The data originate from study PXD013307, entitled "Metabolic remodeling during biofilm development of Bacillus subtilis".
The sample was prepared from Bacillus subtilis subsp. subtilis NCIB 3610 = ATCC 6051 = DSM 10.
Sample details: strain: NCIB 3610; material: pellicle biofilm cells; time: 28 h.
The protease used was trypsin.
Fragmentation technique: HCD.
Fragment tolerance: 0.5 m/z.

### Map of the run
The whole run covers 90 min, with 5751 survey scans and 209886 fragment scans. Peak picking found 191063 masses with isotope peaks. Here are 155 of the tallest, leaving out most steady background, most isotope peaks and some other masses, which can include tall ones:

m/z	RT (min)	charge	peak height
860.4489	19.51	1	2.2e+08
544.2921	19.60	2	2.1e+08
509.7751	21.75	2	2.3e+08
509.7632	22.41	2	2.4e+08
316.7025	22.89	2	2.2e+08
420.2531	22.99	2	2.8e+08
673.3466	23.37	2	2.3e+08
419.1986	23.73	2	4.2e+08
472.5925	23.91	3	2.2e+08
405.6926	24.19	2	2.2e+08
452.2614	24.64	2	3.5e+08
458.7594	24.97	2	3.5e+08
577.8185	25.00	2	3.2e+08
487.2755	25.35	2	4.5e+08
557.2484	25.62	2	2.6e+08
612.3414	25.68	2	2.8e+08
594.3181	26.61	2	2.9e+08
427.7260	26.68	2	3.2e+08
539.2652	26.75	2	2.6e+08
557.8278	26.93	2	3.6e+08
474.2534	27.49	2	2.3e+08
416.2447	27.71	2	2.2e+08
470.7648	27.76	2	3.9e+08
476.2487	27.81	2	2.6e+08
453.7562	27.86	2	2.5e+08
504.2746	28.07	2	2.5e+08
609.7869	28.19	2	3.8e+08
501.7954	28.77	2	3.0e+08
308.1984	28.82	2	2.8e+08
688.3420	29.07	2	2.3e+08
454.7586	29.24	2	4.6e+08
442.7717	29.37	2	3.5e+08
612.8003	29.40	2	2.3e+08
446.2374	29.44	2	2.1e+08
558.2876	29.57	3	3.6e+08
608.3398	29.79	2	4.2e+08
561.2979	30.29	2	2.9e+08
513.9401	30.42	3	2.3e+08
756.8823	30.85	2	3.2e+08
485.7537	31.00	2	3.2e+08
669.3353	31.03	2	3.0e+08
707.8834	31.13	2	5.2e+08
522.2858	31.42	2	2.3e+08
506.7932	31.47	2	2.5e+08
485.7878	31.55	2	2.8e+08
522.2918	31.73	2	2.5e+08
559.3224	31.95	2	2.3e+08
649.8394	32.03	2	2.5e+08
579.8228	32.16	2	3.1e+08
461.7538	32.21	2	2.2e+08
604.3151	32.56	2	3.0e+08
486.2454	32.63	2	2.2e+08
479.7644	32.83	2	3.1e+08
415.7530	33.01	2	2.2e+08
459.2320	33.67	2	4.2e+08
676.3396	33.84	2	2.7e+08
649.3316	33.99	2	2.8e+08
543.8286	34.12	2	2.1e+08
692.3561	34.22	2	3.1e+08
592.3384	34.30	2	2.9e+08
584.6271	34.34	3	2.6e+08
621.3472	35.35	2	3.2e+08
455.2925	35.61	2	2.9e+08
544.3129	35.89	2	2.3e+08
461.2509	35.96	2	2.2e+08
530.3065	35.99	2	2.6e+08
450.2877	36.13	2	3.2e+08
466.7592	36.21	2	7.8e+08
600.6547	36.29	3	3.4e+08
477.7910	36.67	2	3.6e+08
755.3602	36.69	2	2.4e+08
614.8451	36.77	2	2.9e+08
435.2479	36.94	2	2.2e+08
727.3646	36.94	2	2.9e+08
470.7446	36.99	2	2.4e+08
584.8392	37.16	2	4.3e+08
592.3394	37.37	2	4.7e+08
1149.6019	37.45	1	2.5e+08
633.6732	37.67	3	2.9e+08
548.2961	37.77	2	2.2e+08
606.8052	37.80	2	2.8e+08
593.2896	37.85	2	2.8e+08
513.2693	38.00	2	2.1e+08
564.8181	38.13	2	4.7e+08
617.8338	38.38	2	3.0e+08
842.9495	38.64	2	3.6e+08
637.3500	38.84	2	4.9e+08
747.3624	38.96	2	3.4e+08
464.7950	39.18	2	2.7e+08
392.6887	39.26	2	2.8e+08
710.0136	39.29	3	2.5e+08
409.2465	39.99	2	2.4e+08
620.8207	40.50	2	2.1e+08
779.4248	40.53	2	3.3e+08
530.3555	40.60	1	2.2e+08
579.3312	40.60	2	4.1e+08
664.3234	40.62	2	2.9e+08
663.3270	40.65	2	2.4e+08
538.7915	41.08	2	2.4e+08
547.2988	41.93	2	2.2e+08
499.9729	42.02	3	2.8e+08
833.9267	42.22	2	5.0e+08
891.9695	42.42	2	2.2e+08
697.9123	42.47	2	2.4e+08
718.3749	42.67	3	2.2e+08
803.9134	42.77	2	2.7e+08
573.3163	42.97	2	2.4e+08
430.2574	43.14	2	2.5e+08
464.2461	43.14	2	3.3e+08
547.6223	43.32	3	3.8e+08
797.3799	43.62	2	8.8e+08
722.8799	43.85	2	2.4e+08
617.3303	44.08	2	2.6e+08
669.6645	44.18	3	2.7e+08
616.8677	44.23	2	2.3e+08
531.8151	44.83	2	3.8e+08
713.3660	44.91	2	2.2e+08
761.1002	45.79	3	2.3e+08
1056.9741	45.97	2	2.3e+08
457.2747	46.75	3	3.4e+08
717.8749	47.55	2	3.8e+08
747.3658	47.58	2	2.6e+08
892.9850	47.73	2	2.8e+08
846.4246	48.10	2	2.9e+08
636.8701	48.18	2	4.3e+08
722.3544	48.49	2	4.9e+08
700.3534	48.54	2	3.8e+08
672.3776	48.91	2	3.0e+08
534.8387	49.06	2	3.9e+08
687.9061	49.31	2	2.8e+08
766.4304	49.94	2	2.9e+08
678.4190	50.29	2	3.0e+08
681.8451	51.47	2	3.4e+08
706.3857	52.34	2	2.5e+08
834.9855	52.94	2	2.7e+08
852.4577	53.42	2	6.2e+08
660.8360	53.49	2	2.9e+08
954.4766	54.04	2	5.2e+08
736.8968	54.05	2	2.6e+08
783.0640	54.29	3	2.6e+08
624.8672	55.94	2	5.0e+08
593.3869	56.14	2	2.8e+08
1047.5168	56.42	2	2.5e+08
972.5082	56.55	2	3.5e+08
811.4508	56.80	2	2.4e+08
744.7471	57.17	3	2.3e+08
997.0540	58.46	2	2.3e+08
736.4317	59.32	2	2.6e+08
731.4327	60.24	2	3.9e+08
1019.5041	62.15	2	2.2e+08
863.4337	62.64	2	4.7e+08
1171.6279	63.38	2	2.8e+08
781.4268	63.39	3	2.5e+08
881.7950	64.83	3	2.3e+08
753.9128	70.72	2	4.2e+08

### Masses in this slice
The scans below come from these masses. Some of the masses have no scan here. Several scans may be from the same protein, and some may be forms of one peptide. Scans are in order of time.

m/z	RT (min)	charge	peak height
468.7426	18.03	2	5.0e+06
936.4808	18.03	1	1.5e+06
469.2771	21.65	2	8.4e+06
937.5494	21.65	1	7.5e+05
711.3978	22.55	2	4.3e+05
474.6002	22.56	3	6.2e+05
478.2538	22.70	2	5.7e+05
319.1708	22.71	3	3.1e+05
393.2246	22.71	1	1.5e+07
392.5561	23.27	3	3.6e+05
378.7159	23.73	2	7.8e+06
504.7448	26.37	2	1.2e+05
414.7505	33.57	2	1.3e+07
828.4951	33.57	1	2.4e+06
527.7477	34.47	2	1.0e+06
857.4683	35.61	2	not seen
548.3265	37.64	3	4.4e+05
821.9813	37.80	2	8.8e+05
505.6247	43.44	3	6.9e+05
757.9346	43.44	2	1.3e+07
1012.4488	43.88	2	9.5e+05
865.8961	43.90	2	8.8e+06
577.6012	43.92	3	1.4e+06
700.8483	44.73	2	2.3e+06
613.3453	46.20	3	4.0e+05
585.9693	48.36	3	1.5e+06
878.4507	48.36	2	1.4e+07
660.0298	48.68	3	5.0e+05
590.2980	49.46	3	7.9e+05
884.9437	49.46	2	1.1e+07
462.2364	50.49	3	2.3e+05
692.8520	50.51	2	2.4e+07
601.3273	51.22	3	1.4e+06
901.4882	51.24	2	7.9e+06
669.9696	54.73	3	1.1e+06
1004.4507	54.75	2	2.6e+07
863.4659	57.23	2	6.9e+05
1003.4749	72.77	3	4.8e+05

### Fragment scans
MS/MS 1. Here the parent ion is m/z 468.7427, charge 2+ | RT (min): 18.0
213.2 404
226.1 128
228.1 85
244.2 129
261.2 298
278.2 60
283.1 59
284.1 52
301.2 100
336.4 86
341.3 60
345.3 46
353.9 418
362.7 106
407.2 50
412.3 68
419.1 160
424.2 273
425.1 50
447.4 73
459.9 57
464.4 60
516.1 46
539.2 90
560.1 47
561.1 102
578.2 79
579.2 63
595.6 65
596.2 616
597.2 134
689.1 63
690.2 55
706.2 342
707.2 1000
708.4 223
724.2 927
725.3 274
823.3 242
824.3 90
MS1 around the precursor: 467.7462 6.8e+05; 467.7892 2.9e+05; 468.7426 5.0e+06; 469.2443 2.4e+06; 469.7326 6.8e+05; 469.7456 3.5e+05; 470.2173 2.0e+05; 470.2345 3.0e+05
Potential peptides:
- LVQGDYNK (very strong)
Peak identities:
y2	261.2
y3	424.2
y4	539.2
y5	596.2
y6	724.2
y6^2	362.7
y7	823.3
y7^2	412.3
b2	213.2
b3	341.3
y2-NH3	244.2
y3-NH3	407.2
y5-H2O	578.2
y6-NH3	707.2
y6-H2O^2	353.9
y3 13C	425.1
y5 13C	597.2
y6-NH3 13C	708.4
y6 13C	725.3
y7 13C	824.3

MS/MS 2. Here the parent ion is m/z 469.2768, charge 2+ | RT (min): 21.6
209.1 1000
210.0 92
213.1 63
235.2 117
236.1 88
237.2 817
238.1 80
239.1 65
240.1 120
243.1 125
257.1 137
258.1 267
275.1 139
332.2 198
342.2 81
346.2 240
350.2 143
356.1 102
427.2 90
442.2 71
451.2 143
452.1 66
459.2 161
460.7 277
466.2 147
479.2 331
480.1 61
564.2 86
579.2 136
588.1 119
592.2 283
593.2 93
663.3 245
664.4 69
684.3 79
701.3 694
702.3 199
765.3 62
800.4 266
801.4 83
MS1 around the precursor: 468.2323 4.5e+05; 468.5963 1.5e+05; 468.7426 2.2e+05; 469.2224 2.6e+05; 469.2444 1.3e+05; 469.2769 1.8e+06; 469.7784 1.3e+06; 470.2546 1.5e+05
Potential peptides:
- HVIEIAQK (very strong)
Peak identities:
y2	275.1
y3	346.2
y4	459.2
y5	588.1
y6	701.3
y7	800.4
b2	237.2
b3	350.2
b4	479.2
b5	592.2
b6	663.3
y2-H2O	257.1
y4-NH3	442.2
y6-NH3	684.3
b3-H2O	332.2
a2	209.1
a4	451.2
b4 13C	480.1
b5 13C	593.2
b6 13C	664.4
y6 13C	702.3
y7 13C	801.4

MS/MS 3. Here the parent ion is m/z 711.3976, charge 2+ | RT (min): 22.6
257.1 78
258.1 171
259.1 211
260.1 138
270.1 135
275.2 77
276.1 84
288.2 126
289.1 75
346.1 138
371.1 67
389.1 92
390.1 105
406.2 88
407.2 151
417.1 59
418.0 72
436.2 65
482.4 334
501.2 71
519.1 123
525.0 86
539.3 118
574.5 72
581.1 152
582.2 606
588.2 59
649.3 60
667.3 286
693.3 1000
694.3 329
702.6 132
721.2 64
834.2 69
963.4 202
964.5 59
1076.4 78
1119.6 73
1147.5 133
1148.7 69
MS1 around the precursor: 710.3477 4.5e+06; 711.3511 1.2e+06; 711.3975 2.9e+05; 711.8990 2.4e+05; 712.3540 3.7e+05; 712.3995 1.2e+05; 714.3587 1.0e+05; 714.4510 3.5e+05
Against scan 2, this peptide measures about 484.24 Da heavier. Recurring here: scan 2's y2, y3 and y5. Moved by the same mass: that scan's b2 to 721.2 (b6 here), b3 to 834.2 (b7 here), b4 to 963.4 (b8 here), b5 to 1076.4 (b9 here), b6 to 1147.5 (b10 here).
Potential peptides:
- VNDRHVIEIAQK (strong)
Peak identities:
y2	275.2
y3	346.1
y5	588.2
b6	721.2
b7	834.2
b8	963.4
b8^2	482.4
b9	1076.4
b10	1147.5
y2-H2O	257.1
y2-NH3	258.1
a6	693.3
a10	1119.6
prec-H2O^2	702.6
b8 13C	964.5
b10 13C	1148.7

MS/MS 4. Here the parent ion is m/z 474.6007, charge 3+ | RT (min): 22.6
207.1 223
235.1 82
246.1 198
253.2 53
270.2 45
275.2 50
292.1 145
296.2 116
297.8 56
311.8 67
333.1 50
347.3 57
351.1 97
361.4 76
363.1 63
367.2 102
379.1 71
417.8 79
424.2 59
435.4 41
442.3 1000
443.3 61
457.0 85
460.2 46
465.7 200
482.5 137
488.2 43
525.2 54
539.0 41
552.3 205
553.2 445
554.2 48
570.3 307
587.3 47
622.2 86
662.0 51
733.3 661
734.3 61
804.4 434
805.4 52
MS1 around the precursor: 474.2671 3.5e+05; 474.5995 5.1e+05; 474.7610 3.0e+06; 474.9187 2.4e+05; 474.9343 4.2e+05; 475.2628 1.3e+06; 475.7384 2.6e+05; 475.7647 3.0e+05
Potential peptides:
- VNDRHVIEIAQK (very strong)
Peak identities:
y2	275.2
y6^2	351.1
y11^2	662.0
b5	622.2
b5^2	311.8
b6^2	361.4
b7^2	417.8
b8^2	482.5
y5-H2O	570.3

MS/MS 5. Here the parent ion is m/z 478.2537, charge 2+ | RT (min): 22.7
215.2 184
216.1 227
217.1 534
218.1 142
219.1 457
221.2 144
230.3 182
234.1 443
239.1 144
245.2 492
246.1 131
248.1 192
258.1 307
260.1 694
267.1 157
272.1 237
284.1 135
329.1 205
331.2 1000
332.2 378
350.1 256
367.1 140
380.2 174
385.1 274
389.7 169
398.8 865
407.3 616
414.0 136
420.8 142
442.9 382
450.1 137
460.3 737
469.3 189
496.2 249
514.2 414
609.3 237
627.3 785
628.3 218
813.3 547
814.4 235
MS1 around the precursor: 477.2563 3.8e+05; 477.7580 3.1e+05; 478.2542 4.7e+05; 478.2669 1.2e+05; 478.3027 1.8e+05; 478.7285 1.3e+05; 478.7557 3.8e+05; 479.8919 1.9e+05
Potential peptides:
- AAWLEHTK (very strong)
Peak identities:
y2	248.1
y3	385.1
y4	514.2
y4^2	258.1
y5	627.3
y6	813.3
y6^2	407.3
y7^2	442.9
b3	329.1
y3-H2O	367.1
y4-H2O	496.2
y5-H2O	609.3
prec-H2O^2	469.3
y5 13C	628.3
y6 13C	814.4

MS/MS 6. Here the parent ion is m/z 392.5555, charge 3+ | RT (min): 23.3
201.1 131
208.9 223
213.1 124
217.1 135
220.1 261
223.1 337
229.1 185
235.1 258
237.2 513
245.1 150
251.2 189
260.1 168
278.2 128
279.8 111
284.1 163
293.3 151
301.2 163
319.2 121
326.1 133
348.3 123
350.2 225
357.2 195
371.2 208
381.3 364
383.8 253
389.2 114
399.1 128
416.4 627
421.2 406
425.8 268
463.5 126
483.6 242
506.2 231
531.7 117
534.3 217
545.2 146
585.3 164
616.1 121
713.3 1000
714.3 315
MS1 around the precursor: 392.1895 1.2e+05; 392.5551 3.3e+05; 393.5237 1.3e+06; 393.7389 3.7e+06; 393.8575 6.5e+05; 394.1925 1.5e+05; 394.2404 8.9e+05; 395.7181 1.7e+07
Potential peptides:
- LIVHPAEPSGR (very strong)
Peak identities:
y3	319.2
y4	416.4
y5	545.2
y6	616.1
y7	713.3
y7^2	357.2
y8^2	425.8
y10^2	531.7
b3	326.1
y3-H2O	301.2
y7 13C	714.3

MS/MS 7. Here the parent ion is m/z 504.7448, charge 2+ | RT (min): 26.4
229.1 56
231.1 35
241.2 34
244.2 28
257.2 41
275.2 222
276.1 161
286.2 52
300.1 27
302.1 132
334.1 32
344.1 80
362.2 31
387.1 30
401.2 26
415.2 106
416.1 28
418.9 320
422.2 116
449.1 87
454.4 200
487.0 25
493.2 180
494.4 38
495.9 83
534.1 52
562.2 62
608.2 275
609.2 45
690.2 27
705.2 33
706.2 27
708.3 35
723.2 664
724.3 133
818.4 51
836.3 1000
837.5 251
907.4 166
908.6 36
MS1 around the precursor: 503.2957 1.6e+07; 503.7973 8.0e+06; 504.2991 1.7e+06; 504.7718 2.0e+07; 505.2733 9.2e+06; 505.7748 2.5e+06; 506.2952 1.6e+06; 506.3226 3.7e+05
Potential peptides:
- TGNGADAM(ox)KK (moderate)
Peak identities:
y2	275.2
y3	422.2
y4	493.2
y5	608.2
y9	907.4
y9^2	454.4
b5	401.2
y2-H2O	257.2
a4	302.1
prec-H2O^2	495.9
y4 13C	494.4
y5 13C	609.2
y9 13C	908.6

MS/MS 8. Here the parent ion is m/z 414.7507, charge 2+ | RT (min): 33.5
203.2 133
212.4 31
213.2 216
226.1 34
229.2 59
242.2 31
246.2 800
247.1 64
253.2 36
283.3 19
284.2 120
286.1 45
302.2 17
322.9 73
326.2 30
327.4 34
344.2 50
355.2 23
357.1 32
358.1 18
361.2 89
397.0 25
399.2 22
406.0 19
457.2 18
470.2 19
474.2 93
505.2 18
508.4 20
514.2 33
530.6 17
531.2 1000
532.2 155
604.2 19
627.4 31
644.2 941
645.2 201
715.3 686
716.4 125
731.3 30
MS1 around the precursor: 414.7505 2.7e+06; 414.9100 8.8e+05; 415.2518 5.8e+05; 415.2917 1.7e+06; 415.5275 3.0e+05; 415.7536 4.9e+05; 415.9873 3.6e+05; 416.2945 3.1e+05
Potential peptides:
- IAIGLDAR (very strong)
Peak identities:
y2	246.2
y3	361.2
y4	474.2
y5	531.2
y6	644.2
y6^2	322.9
y7	715.3
b4	355.2
y3-NH3	344.2
y5-NH3	514.2
y6-NH3	627.4
y5 13C	532.2
y6 13C	645.2
y7 13C	716.4

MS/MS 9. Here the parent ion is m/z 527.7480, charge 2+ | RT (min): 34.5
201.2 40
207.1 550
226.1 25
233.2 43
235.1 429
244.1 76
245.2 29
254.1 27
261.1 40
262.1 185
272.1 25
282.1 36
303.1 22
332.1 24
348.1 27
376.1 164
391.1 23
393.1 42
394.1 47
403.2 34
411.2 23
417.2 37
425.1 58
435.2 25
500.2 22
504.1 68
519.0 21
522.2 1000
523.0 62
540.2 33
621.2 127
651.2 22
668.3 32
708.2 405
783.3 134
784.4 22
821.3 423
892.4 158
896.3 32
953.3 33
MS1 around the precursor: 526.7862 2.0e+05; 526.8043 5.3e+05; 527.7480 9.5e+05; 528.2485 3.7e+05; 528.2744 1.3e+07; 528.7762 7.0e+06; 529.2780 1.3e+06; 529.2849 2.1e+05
Potential peptides:
- TGIDQFMDK (very strong)
Peak identities:
y2	262.1
y3	393.1
y4	540.2
y5	668.3
y6	783.3
y7	896.3
b3	272.1
y3-NH3	376.1
y4-H2O	522.2
y5-NH3	651.2
b3-H2O	254.1
y6 13C	784.4

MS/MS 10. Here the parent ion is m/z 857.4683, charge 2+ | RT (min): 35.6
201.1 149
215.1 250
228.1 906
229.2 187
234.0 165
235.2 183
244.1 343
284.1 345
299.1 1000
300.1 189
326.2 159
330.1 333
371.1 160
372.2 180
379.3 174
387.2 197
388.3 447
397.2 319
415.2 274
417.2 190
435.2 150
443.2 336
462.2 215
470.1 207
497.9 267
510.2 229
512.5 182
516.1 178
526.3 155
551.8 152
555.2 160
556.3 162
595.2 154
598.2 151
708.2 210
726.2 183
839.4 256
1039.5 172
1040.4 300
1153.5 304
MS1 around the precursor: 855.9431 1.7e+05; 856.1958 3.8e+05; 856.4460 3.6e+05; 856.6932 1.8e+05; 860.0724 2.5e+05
Potential peptides: none found

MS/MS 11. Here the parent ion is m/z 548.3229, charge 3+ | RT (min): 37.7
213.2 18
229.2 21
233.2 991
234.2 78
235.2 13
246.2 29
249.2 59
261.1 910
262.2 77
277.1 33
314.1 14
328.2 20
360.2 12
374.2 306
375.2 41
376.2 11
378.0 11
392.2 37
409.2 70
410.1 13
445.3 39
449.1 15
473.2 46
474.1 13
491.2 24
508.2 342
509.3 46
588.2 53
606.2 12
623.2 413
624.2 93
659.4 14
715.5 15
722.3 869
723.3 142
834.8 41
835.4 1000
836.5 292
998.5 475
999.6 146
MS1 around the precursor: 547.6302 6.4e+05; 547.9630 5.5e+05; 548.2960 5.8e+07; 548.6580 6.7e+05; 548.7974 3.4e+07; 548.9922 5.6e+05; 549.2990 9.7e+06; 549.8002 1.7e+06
Potential peptides:
- VILGSSAVSNPPFVKK (strong)
Peak identities:
y3	374.2
y4^2	261.1
y9^2	508.2
y11^3	392.2
y3 13C	375.2

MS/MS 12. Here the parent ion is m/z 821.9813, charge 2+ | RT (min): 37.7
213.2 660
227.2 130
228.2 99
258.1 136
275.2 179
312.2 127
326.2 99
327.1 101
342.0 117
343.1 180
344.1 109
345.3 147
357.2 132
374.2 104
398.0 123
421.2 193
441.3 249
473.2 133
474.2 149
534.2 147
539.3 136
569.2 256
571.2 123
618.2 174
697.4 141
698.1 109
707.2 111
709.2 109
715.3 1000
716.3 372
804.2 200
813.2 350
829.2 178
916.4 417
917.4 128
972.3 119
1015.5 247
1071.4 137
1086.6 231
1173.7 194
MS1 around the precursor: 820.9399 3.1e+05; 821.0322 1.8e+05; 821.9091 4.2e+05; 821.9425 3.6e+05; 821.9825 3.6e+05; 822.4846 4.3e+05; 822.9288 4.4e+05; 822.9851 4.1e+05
Potential peptides:
- VILGSSAVSNPPFVKK (very strong)
Peak identities:
y2	275.2
y3	374.2
y5	618.2
y6	715.3
y8	916.4
y9	1015.5
y10	1086.6
y11	1173.7
b2	213.2
b3	326.2
y2-NH3	258.1
y3-NH3	357.2
y6-H2O	697.4
b6-H2O	539.3
prec-H2O^2	813.2
y6 13C	716.3
y8 13C	917.4

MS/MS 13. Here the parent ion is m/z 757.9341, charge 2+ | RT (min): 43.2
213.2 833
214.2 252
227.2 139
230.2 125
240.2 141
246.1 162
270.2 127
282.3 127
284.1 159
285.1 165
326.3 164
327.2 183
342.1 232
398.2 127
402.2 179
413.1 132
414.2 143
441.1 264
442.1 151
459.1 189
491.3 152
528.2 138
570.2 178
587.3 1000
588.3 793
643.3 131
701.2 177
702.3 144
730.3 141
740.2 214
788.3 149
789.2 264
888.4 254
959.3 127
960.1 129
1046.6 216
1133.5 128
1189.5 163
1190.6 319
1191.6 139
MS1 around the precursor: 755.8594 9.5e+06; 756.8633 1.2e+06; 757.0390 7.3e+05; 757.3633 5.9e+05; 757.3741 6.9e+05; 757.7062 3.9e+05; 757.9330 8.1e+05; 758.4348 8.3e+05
Compared with scan 12, this peptide measures about 128.09 Da lighter. The peaks in common include scan 12's b2 and b3. Moved by the same mass: scan 12's y3 to 246.1 (y2 here), y6 to 587.3 (y5 here), y8 to 788.3 (y7 here).
Potential peptides:
- VILGSSAVSNPPFVK (strong)
Peak identities:
y2	246.1
y5	587.3
y6	701.2
y7	788.3
y12	1189.5
b2	213.2
b3	326.3
y5-NH3	570.2

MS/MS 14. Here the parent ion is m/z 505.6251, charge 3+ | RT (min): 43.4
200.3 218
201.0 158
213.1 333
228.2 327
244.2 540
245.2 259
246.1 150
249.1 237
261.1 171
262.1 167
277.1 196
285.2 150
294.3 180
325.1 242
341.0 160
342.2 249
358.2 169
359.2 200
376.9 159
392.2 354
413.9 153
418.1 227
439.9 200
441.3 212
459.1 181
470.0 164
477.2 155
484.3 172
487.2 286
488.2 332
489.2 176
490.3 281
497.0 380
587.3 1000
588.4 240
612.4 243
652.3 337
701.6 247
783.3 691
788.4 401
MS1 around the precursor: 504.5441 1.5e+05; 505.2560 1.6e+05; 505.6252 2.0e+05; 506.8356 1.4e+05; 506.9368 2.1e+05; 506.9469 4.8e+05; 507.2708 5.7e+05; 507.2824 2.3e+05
The same neutral mass as scan 13, in a different charge state and at about the same time. The peaks in common include scan 13's b2, y5 and y7.
Potential peptides:
- VILGSSAVSNPPFVK (very strong)
Peak identities:
y4	490.3
y5	587.3
y5^2	294.3
y7	788.4
y13^2	652.3
b2	213.1
y2-H2O	228.2
y5 13C	588.4

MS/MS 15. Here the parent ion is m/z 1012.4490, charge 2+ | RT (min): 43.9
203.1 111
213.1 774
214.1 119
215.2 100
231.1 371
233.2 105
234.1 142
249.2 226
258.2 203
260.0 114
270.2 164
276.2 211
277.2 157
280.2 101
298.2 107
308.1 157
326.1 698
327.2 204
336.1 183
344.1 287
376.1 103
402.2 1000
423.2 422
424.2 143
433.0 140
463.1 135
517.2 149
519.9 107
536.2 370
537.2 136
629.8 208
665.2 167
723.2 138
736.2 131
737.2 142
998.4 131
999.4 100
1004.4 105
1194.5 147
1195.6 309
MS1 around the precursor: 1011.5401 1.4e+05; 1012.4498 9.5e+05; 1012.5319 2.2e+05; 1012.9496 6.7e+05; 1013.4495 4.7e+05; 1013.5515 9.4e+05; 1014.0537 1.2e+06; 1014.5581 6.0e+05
Potential peptides:
- ETIYGDSPYDM(ox)AELFEK (very strong)
Peak identities:
y2	276.2
y3	423.2
y4	536.2
y5	665.2
y6	736.2
y8	998.4
y10^2	629.8
b2	231.1
b3	344.1
b2-H2O	213.1
b3-H2O	326.1
a2	203.1
y3 13C	424.2
y4 13C	537.2
y8 13C	999.4

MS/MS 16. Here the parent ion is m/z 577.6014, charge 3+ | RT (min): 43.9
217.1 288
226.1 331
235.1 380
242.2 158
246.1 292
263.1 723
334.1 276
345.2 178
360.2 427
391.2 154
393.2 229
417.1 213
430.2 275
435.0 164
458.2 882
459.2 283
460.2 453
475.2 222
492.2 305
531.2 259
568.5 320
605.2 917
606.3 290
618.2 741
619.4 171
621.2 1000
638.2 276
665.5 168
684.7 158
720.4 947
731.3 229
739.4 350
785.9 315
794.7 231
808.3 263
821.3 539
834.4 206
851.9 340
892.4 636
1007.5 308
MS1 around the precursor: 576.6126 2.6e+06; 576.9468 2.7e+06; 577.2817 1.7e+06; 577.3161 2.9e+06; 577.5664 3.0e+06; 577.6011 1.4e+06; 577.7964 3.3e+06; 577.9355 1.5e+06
Potential peptides:
- SENDVYEYLSAGVER (strong)
Peak identities:
y4	460.2
y5	531.2
y6	618.2
y7	731.3
b2	217.1
y6 13C	619.4

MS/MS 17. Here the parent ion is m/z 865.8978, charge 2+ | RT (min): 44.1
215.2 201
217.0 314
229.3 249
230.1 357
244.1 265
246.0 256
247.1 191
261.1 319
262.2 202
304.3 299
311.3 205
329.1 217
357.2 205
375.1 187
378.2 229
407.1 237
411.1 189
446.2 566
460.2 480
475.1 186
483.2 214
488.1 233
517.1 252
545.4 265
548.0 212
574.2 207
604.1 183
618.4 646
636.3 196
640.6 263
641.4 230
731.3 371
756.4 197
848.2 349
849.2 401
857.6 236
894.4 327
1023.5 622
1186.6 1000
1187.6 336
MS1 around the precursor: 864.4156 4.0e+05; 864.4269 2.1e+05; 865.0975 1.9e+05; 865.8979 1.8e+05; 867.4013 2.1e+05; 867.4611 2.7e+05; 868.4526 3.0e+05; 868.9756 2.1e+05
Same neutral mass as scan 16, at another charge and at about the same time. Shared peaks include that scan's b2, y4, y6 and y7.
Potential peptides:
- SENDVYEYLSAGVER (very strong)
Peak identities:
y2	304.3
y4	460.2
y6	618.4
y7	731.3
y8	894.4
y9	1023.5
y10	1186.6
b2	217.0
b4	446.2
b5	545.4
y7-H2O^2	357.2
a5	517.1
y10 13C	1187.6

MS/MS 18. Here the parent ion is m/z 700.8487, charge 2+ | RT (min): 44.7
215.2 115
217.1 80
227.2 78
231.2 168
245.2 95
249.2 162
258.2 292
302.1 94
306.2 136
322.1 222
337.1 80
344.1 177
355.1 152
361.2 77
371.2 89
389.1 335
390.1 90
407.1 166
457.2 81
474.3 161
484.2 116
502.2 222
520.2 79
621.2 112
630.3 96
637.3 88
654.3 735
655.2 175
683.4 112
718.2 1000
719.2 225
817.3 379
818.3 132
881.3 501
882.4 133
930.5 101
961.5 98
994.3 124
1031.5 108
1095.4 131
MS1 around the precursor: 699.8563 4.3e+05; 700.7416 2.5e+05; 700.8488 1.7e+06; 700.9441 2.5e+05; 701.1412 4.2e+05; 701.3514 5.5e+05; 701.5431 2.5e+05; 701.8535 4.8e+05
Potential peptides:
- SAFTLYPAIDM(ox)R (very strong)
Peak identities:
y2	322.1
y5	621.2
y6	718.2
y7	881.3
y8	994.3
y9	1095.4
b3	306.2
b4	407.1
b5	520.2
b6	683.4
b4-H2O	389.1
b5-H2O	502.2
b4-H2O 13C	390.1
y6 13C	719.2
y7 13C	882.4

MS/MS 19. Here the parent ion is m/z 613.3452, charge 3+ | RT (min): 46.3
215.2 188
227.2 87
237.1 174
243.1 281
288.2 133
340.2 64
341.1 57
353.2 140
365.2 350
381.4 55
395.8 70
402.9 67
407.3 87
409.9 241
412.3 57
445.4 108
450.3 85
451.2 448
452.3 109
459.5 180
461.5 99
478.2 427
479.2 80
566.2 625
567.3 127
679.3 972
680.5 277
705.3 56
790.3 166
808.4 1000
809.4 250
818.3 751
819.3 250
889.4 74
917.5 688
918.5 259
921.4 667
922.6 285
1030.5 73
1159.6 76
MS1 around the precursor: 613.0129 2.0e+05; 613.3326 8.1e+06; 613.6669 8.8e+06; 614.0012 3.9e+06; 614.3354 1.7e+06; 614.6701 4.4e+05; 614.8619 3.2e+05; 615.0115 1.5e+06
Potential peptides: not identified

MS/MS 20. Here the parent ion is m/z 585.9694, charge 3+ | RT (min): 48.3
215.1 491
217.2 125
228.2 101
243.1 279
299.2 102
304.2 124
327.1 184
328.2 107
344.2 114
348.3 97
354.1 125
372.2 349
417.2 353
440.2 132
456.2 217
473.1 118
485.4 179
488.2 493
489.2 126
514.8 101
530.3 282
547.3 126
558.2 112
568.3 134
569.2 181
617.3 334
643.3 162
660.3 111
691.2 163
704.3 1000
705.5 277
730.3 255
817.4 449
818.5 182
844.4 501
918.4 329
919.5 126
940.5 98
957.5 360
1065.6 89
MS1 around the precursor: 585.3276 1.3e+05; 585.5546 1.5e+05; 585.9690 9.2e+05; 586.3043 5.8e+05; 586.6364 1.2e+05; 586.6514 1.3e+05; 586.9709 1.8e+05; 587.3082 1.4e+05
Potential peptides:
- ALYTNQFTLSEALER (very strong)
Peak identities:
y2	304.2
y3	417.2
y4	488.2
y5	617.3
y6	704.3
y7	817.4
y8	918.4
y9	1065.6
b6	691.2
y4 13C	489.2
y6 13C	705.5
y7 13C	818.5
y8 13C	919.5

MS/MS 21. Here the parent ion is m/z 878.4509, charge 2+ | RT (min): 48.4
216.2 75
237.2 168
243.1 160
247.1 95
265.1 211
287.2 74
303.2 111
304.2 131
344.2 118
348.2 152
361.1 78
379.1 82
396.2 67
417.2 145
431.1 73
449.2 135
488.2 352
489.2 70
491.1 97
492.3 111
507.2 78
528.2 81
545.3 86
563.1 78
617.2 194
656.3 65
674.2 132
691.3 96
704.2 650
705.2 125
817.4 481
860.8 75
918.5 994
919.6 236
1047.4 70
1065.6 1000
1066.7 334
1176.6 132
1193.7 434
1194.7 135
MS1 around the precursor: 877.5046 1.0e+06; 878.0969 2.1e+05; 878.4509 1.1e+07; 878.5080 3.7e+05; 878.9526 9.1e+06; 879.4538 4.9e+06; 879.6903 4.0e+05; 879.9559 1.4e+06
Same neutral mass as scan 20, at another charge and at about the same time. Shared peaks include scan 20's y2, y3, y4, y5, y6, y7, y8 and y9.
Potential peptides:
- ALYTNQFTLSEALER (very strong)
Peak identities:
y2	304.2
y3	417.2
y4	488.2
y5	617.2
y6	704.2
y7	817.4
y8	918.5
y9	1065.6
y10	1193.7
b3	348.2
b4	449.2
b5	563.1
b6	691.3
y2-NH3	287.2
y9-H2O	1047.4
y10-NH3	1176.6
b4-H2O	431.1
b5-H2O	545.3
b6-NH3	674.2
y4 13C	489.2
y6 13C	705.2
y8 13C	919.6
y9 13C	1066.7
y10 13C	1194.7

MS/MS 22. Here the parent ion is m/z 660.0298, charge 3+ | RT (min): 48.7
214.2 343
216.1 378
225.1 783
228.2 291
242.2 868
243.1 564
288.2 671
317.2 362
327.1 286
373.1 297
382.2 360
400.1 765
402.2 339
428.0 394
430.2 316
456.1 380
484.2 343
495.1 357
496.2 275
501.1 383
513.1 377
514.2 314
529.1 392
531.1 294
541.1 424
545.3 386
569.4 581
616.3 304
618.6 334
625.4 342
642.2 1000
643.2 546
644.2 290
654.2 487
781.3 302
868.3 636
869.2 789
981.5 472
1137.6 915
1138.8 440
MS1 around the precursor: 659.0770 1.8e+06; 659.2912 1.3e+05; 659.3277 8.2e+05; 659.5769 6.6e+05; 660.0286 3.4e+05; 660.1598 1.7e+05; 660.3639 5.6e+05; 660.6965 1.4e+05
Potential peptides:
- LQSDNLAVGVISHVQELR (very strong)
Peak identities:
y2	288.2
y4	545.3
y7	868.3
y8	981.5
y10	1137.6
y10^2	569.4
y16^2	869.2
b2	242.2
b2-NH3	225.1
a2	214.2
y9^2 or b5-NH3	541.1
y6 or b15^2	781.3
y10 13C	1138.8

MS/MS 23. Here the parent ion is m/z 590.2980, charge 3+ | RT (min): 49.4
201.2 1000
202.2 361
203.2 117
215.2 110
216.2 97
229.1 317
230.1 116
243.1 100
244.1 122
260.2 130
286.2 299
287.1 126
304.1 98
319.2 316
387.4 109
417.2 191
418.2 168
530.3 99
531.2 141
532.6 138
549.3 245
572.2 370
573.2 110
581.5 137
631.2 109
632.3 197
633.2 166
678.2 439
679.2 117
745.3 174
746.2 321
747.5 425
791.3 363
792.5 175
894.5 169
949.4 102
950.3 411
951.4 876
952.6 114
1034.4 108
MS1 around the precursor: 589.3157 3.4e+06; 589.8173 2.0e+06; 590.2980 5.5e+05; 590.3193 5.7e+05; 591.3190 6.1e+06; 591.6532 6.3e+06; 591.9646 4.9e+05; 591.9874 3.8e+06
Potential peptides:
- NGFVSTEGWLETSTLK (very strong)
Peak identities:
y2	260.2
y5	549.3
y6	678.2
y7	791.3
y9	1034.4
b3	319.2
y2-NH3	243.1
y5-H2O	531.2
b14-H2O^2	746.2
y6 13C	679.2

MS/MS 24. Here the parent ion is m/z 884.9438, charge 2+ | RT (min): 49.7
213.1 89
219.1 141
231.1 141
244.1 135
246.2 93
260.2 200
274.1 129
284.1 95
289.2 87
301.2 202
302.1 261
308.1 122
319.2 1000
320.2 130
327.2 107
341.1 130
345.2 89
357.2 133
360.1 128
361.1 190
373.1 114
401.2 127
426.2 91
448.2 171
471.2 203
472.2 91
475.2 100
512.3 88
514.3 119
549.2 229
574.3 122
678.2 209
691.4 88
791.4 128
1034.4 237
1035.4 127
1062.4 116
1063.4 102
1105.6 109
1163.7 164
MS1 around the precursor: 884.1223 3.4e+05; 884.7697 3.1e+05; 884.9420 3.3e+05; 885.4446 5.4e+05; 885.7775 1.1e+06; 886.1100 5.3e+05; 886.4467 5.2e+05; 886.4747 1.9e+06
The same neutral mass as scan 23, at another charge and at about the same time. Shared peaks include scan 23's b3, y2, y5, y6, y7 and y9.
Potential peptides:
- NGFVSTEGWLETSTLK (very strong)
Peak identities:
y2	260.2
y3	361.1
y4	448.2
y5	549.2
y6	678.2
y7	791.4
y9	1034.4
y10	1163.7
b3	319.2
b3-H2O	301.2
b3-NH3	302.1
b4-NH3	401.2
y9 13C	1035.4

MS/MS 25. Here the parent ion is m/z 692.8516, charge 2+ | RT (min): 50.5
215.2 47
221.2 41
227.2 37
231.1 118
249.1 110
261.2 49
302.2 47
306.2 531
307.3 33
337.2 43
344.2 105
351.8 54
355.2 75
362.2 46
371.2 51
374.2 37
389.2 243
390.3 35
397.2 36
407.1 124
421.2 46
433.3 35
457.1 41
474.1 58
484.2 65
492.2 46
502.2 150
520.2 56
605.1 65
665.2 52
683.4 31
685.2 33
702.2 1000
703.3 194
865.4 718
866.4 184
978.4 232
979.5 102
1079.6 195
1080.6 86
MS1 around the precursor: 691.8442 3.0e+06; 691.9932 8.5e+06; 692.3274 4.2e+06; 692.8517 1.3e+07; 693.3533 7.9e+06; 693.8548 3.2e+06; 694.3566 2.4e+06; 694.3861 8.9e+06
Against scan 18, this peptide measures about 15.99 Da lighter. Recurring here: scan 18's b4, b5 and b6. Shifted by that mass: that scan's y6 to 702.2, y7 to 865.4, y8 to 978.4, y9 to 1079.6.
Potential peptides:
- SAFTLYPAIDMR (very strong)
Peak identities:
y3	421.2
y6	702.2
y6^2	351.8
y7	865.4
y7^2	433.3
y8	978.4
y9	1079.6
b4	407.1
b5	520.2
b6	683.4
y6-NH3	685.2
b4-H2O	389.2
b5-H2O	502.2
b6-H2O	665.2
a5	492.2
y2 or b3	306.2
b4-H2O 13C	390.3
y6 13C	703.3
y7 13C	866.4
y8 13C	979.5
y9 13C	1080.6

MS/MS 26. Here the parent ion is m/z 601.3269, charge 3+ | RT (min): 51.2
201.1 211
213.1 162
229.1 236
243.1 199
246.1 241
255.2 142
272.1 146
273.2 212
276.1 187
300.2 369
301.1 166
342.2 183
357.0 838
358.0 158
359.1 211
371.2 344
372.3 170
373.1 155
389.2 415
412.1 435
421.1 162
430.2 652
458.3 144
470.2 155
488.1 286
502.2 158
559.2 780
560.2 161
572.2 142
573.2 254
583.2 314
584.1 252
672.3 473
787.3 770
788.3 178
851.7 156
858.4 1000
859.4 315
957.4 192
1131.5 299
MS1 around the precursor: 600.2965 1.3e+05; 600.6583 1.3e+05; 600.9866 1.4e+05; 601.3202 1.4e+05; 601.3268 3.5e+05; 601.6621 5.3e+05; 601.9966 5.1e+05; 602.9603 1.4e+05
Potential peptides:
- SVIASGGVSSVADLEALAR (very strong)
Peak identities:
y2	246.1
y3	359.1
y4	430.2
y5	559.2
y6	672.3
y7	787.3
y8	858.4
y9	957.4
y11	1131.5
b3	300.2
b4	371.2
b5	458.3
b7	572.2
y2-NH3	229.1
y3-NH3	342.2
y4-H2O	412.1
y9-H2O^2	470.2
a3	272.1
y5 13C	560.2
y7 13C	788.3
y8 13C	859.4

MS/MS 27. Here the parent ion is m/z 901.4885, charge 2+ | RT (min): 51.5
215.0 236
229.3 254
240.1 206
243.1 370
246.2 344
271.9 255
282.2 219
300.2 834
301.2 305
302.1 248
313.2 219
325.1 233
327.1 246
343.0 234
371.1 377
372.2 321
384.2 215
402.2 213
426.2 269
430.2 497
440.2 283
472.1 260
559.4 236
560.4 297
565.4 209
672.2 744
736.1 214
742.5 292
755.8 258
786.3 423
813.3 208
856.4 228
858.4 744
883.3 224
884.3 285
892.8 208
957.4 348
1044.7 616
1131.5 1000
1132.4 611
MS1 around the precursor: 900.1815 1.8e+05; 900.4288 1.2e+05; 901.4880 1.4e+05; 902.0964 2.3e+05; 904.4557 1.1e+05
The same neutral mass as scan 26, in a different charge state and at about the same time. Shared peaks include that scan's b4, y2, y4, y5, y6, y8, y9 and y11.
Potential peptides:
- SVIASGGVSSVADLEALAR (very strong)
Peak identities:
y2	246.2
y4	430.2
y5	559.4
y6	672.2
y8	858.4
y9	957.4
y10	1044.7
y11	1131.5
b3	300.2
b4	371.1
b3-H2O	282.2
b5-H2O	440.2
a4	343.0
prec-H2O^2	892.8
y11 13C	1132.4

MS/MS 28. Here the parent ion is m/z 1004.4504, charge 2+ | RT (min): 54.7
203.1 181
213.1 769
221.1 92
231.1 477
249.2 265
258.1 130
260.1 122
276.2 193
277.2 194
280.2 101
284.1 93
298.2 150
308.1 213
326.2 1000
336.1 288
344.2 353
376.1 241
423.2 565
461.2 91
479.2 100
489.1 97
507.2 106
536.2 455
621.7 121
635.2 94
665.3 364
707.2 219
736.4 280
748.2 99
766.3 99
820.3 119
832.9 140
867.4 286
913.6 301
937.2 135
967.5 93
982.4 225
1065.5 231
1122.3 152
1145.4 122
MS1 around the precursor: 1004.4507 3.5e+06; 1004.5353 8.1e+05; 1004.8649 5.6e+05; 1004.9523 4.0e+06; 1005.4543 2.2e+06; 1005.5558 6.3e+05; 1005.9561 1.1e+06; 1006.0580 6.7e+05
Compared with scan 15, the neutral mass is about 16.00 Da lighter. Recurring here: that scan's b2, b3, y2, y3, y4, y5 and y6. Moved by the same mass: scan 15's y8 to 982.4.
Potential peptides:
- ETIYGDSPYDMAELFEK (very strong)
Peak identities:
y2	276.2
y3	423.2
y4	536.2
y5	665.3
y6	736.4
y7	867.4
y8	982.4
y9	1145.4
y14^2	832.9
b2	231.1
b3	344.2
b4	507.2
b7	766.3
y2-H2O	258.1
b2-H2O	213.1
b3-H2O	326.2
b4-H2O	489.1
a2	203.1
a4	479.2

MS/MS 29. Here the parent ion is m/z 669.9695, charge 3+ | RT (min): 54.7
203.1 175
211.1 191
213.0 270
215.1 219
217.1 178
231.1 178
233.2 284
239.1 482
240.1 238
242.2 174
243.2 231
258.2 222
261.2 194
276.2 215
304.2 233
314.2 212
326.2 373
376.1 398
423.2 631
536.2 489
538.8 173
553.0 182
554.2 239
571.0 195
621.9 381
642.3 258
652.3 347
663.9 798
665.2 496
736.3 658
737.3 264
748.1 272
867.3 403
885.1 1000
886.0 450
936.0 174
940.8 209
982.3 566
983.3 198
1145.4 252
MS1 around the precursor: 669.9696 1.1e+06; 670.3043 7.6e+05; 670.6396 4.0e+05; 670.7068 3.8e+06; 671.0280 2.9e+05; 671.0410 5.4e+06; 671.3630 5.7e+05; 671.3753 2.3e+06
Same neutral mass as scan 28, in a different charge state and at about the same time. Recurring here: scan 28's y2, y3, y4, y5, y6, y7, y8 and y9.
Potential peptides:
- ETIYGDSPYDMAELFEK (very strong)
Peak identities:
y2	276.2
y3	423.2
y4	536.2
y5	665.2
y6	736.3
y7	867.3
y8	982.3
y9	1145.4
y10^2	621.9
b2	231.1
b10^2	571.0
b2-H2O	213.0
b3-H2O	326.2
b7-H2O	748.1
prec-H2O^3	663.9
y6 13C	737.3
y8 13C	983.3

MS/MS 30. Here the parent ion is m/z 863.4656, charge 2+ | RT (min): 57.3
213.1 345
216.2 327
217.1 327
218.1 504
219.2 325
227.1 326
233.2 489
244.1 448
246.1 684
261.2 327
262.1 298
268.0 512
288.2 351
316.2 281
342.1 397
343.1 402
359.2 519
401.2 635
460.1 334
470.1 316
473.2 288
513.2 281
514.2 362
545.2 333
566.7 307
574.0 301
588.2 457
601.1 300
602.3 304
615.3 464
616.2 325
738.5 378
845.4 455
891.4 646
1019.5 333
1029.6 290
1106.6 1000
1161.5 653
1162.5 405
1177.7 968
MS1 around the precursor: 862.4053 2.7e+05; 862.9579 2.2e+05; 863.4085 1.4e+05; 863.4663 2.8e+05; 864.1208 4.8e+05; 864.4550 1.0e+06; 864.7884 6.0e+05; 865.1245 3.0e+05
Potential peptides:
- MTQSTASQYLTILLR (very strong)
Peak identities:
y2	288.2
y3	401.2
y4	514.2
y5	615.3
y7	891.4
y8	1019.5
y9	1106.6
y10	1177.7
b2	233.2
b3-H2O	343.1
b6-H2O	602.3

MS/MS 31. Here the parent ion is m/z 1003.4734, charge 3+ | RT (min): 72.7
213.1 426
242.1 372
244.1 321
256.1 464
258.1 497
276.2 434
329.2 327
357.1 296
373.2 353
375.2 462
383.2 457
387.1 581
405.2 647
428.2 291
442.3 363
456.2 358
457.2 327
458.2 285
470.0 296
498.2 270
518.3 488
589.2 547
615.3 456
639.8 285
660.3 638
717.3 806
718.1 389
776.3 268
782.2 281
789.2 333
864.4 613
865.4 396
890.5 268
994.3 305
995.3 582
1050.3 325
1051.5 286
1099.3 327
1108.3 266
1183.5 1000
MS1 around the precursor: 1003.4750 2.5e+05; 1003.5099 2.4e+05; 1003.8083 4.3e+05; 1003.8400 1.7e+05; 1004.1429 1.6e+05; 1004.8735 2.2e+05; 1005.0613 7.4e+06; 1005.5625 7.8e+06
Potential peptides:
- ALSESEWNETVAALQEAEDAFGAAIEEK (strong)
Peak identities:
y2	276.2
y3	405.2
y4	518.3
y5	589.2
y6	660.3
y7	717.3
y8	864.4
y10	1050.3
b5-H2O	470.0
a3	244.1
y7 13C	718.1
y8 13C	865.4

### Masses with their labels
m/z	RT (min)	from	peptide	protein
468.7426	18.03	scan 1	LVQGDYNK	hisA
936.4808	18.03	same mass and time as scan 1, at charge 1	LVQGDYNK	hisA
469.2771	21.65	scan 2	HVIEIAQK	hisA
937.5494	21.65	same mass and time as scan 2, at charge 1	HVIEIAQK	hisA
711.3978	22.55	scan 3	VNDRHVIEIAQK	hisA
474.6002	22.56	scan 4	VNDRHVIEIAQK	hisA
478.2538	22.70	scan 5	AAWLEHTK	sbcC
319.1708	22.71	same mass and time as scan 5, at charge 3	AAWLEHTK	sbcC
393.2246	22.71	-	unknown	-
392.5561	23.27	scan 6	LIVHPAEPSGR	sbcC
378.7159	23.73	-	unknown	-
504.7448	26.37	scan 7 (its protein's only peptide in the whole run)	TGNGADAM(ox)KK (uncertain)	yesP, if the peptide is right (rests on one peptide)
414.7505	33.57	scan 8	IAIGLDAR	hisA
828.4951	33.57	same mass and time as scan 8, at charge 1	IAIGLDAR	hisA
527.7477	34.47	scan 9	TGIDQFMDK	sbcC
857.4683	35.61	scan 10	unknown	-
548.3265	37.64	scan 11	VILGSSAVSNPPFVKK	hisA
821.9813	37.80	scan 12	VILGSSAVSNPPFVKK	hisA
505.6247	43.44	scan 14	VILGSSAVSNPPFVK	hisA
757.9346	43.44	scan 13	VILGSSAVSNPPFVK	hisA
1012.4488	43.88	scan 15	ETIYGDSPYDM(ox)AELFEK	hisA
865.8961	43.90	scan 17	SENDVYEYLSAGVER	hisA
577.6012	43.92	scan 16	SENDVYEYLSAGVER	hisA
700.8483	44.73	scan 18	SAFTLYPAIDM(ox)R	hisA
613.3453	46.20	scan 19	unknown	-
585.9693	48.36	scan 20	ALYTNQFTLSEALER	hisA
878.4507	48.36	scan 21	ALYTNQFTLSEALER	hisA
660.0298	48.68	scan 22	LQSDNLAVGVISHVQELR	sbcC
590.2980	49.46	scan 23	NGFVSTEGWLETSTLK	hisA
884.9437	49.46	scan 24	NGFVSTEGWLETSTLK	hisA
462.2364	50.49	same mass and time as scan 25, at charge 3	SAFTLYPAIDMR	hisA
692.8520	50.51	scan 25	SAFTLYPAIDMR	hisA
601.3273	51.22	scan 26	SVIASGGVSSVADLEALAR	hisA
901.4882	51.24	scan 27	SVIASGGVSSVADLEALAR	hisA
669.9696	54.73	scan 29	ETIYGDSPYDMAELFEK	hisA
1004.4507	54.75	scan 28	ETIYGDSPYDMAELFEK	hisA
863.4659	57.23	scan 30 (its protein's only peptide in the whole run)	MTQSTASQYLTILLR	ybzH (rests on one peptide)
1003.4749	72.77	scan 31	ALSESEWNETVAALQEAEDAFGAAIEEK	sbcC

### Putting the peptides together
- Scans 1, 2, 3, 4, 8, 11, 12, 13, 14, 15, 16, 17, 18, 20, 21, 23, 24, 25, 26, 27, 28 and 29: 12 peptides of 1-(5-phosphoribosyl)-5-[(5-phosphoribosylamino)methylideneamino] imidazole-4-carboxamide isomerase (hisA, O35006). These scans cover residues 2-13, 20-44, 64-75, 88-118, 127-150, 195-213 and 227-241 of its 245 residues.
- Scans 5, 6, 9, 22 and 31: 5 peptides of Nuclease SbcCD subunit C (sbcC, O06714). These scans cover residues 845-852, 877-885, 904-931, 1087-1104 and 1111-1121 of its 1130 residues.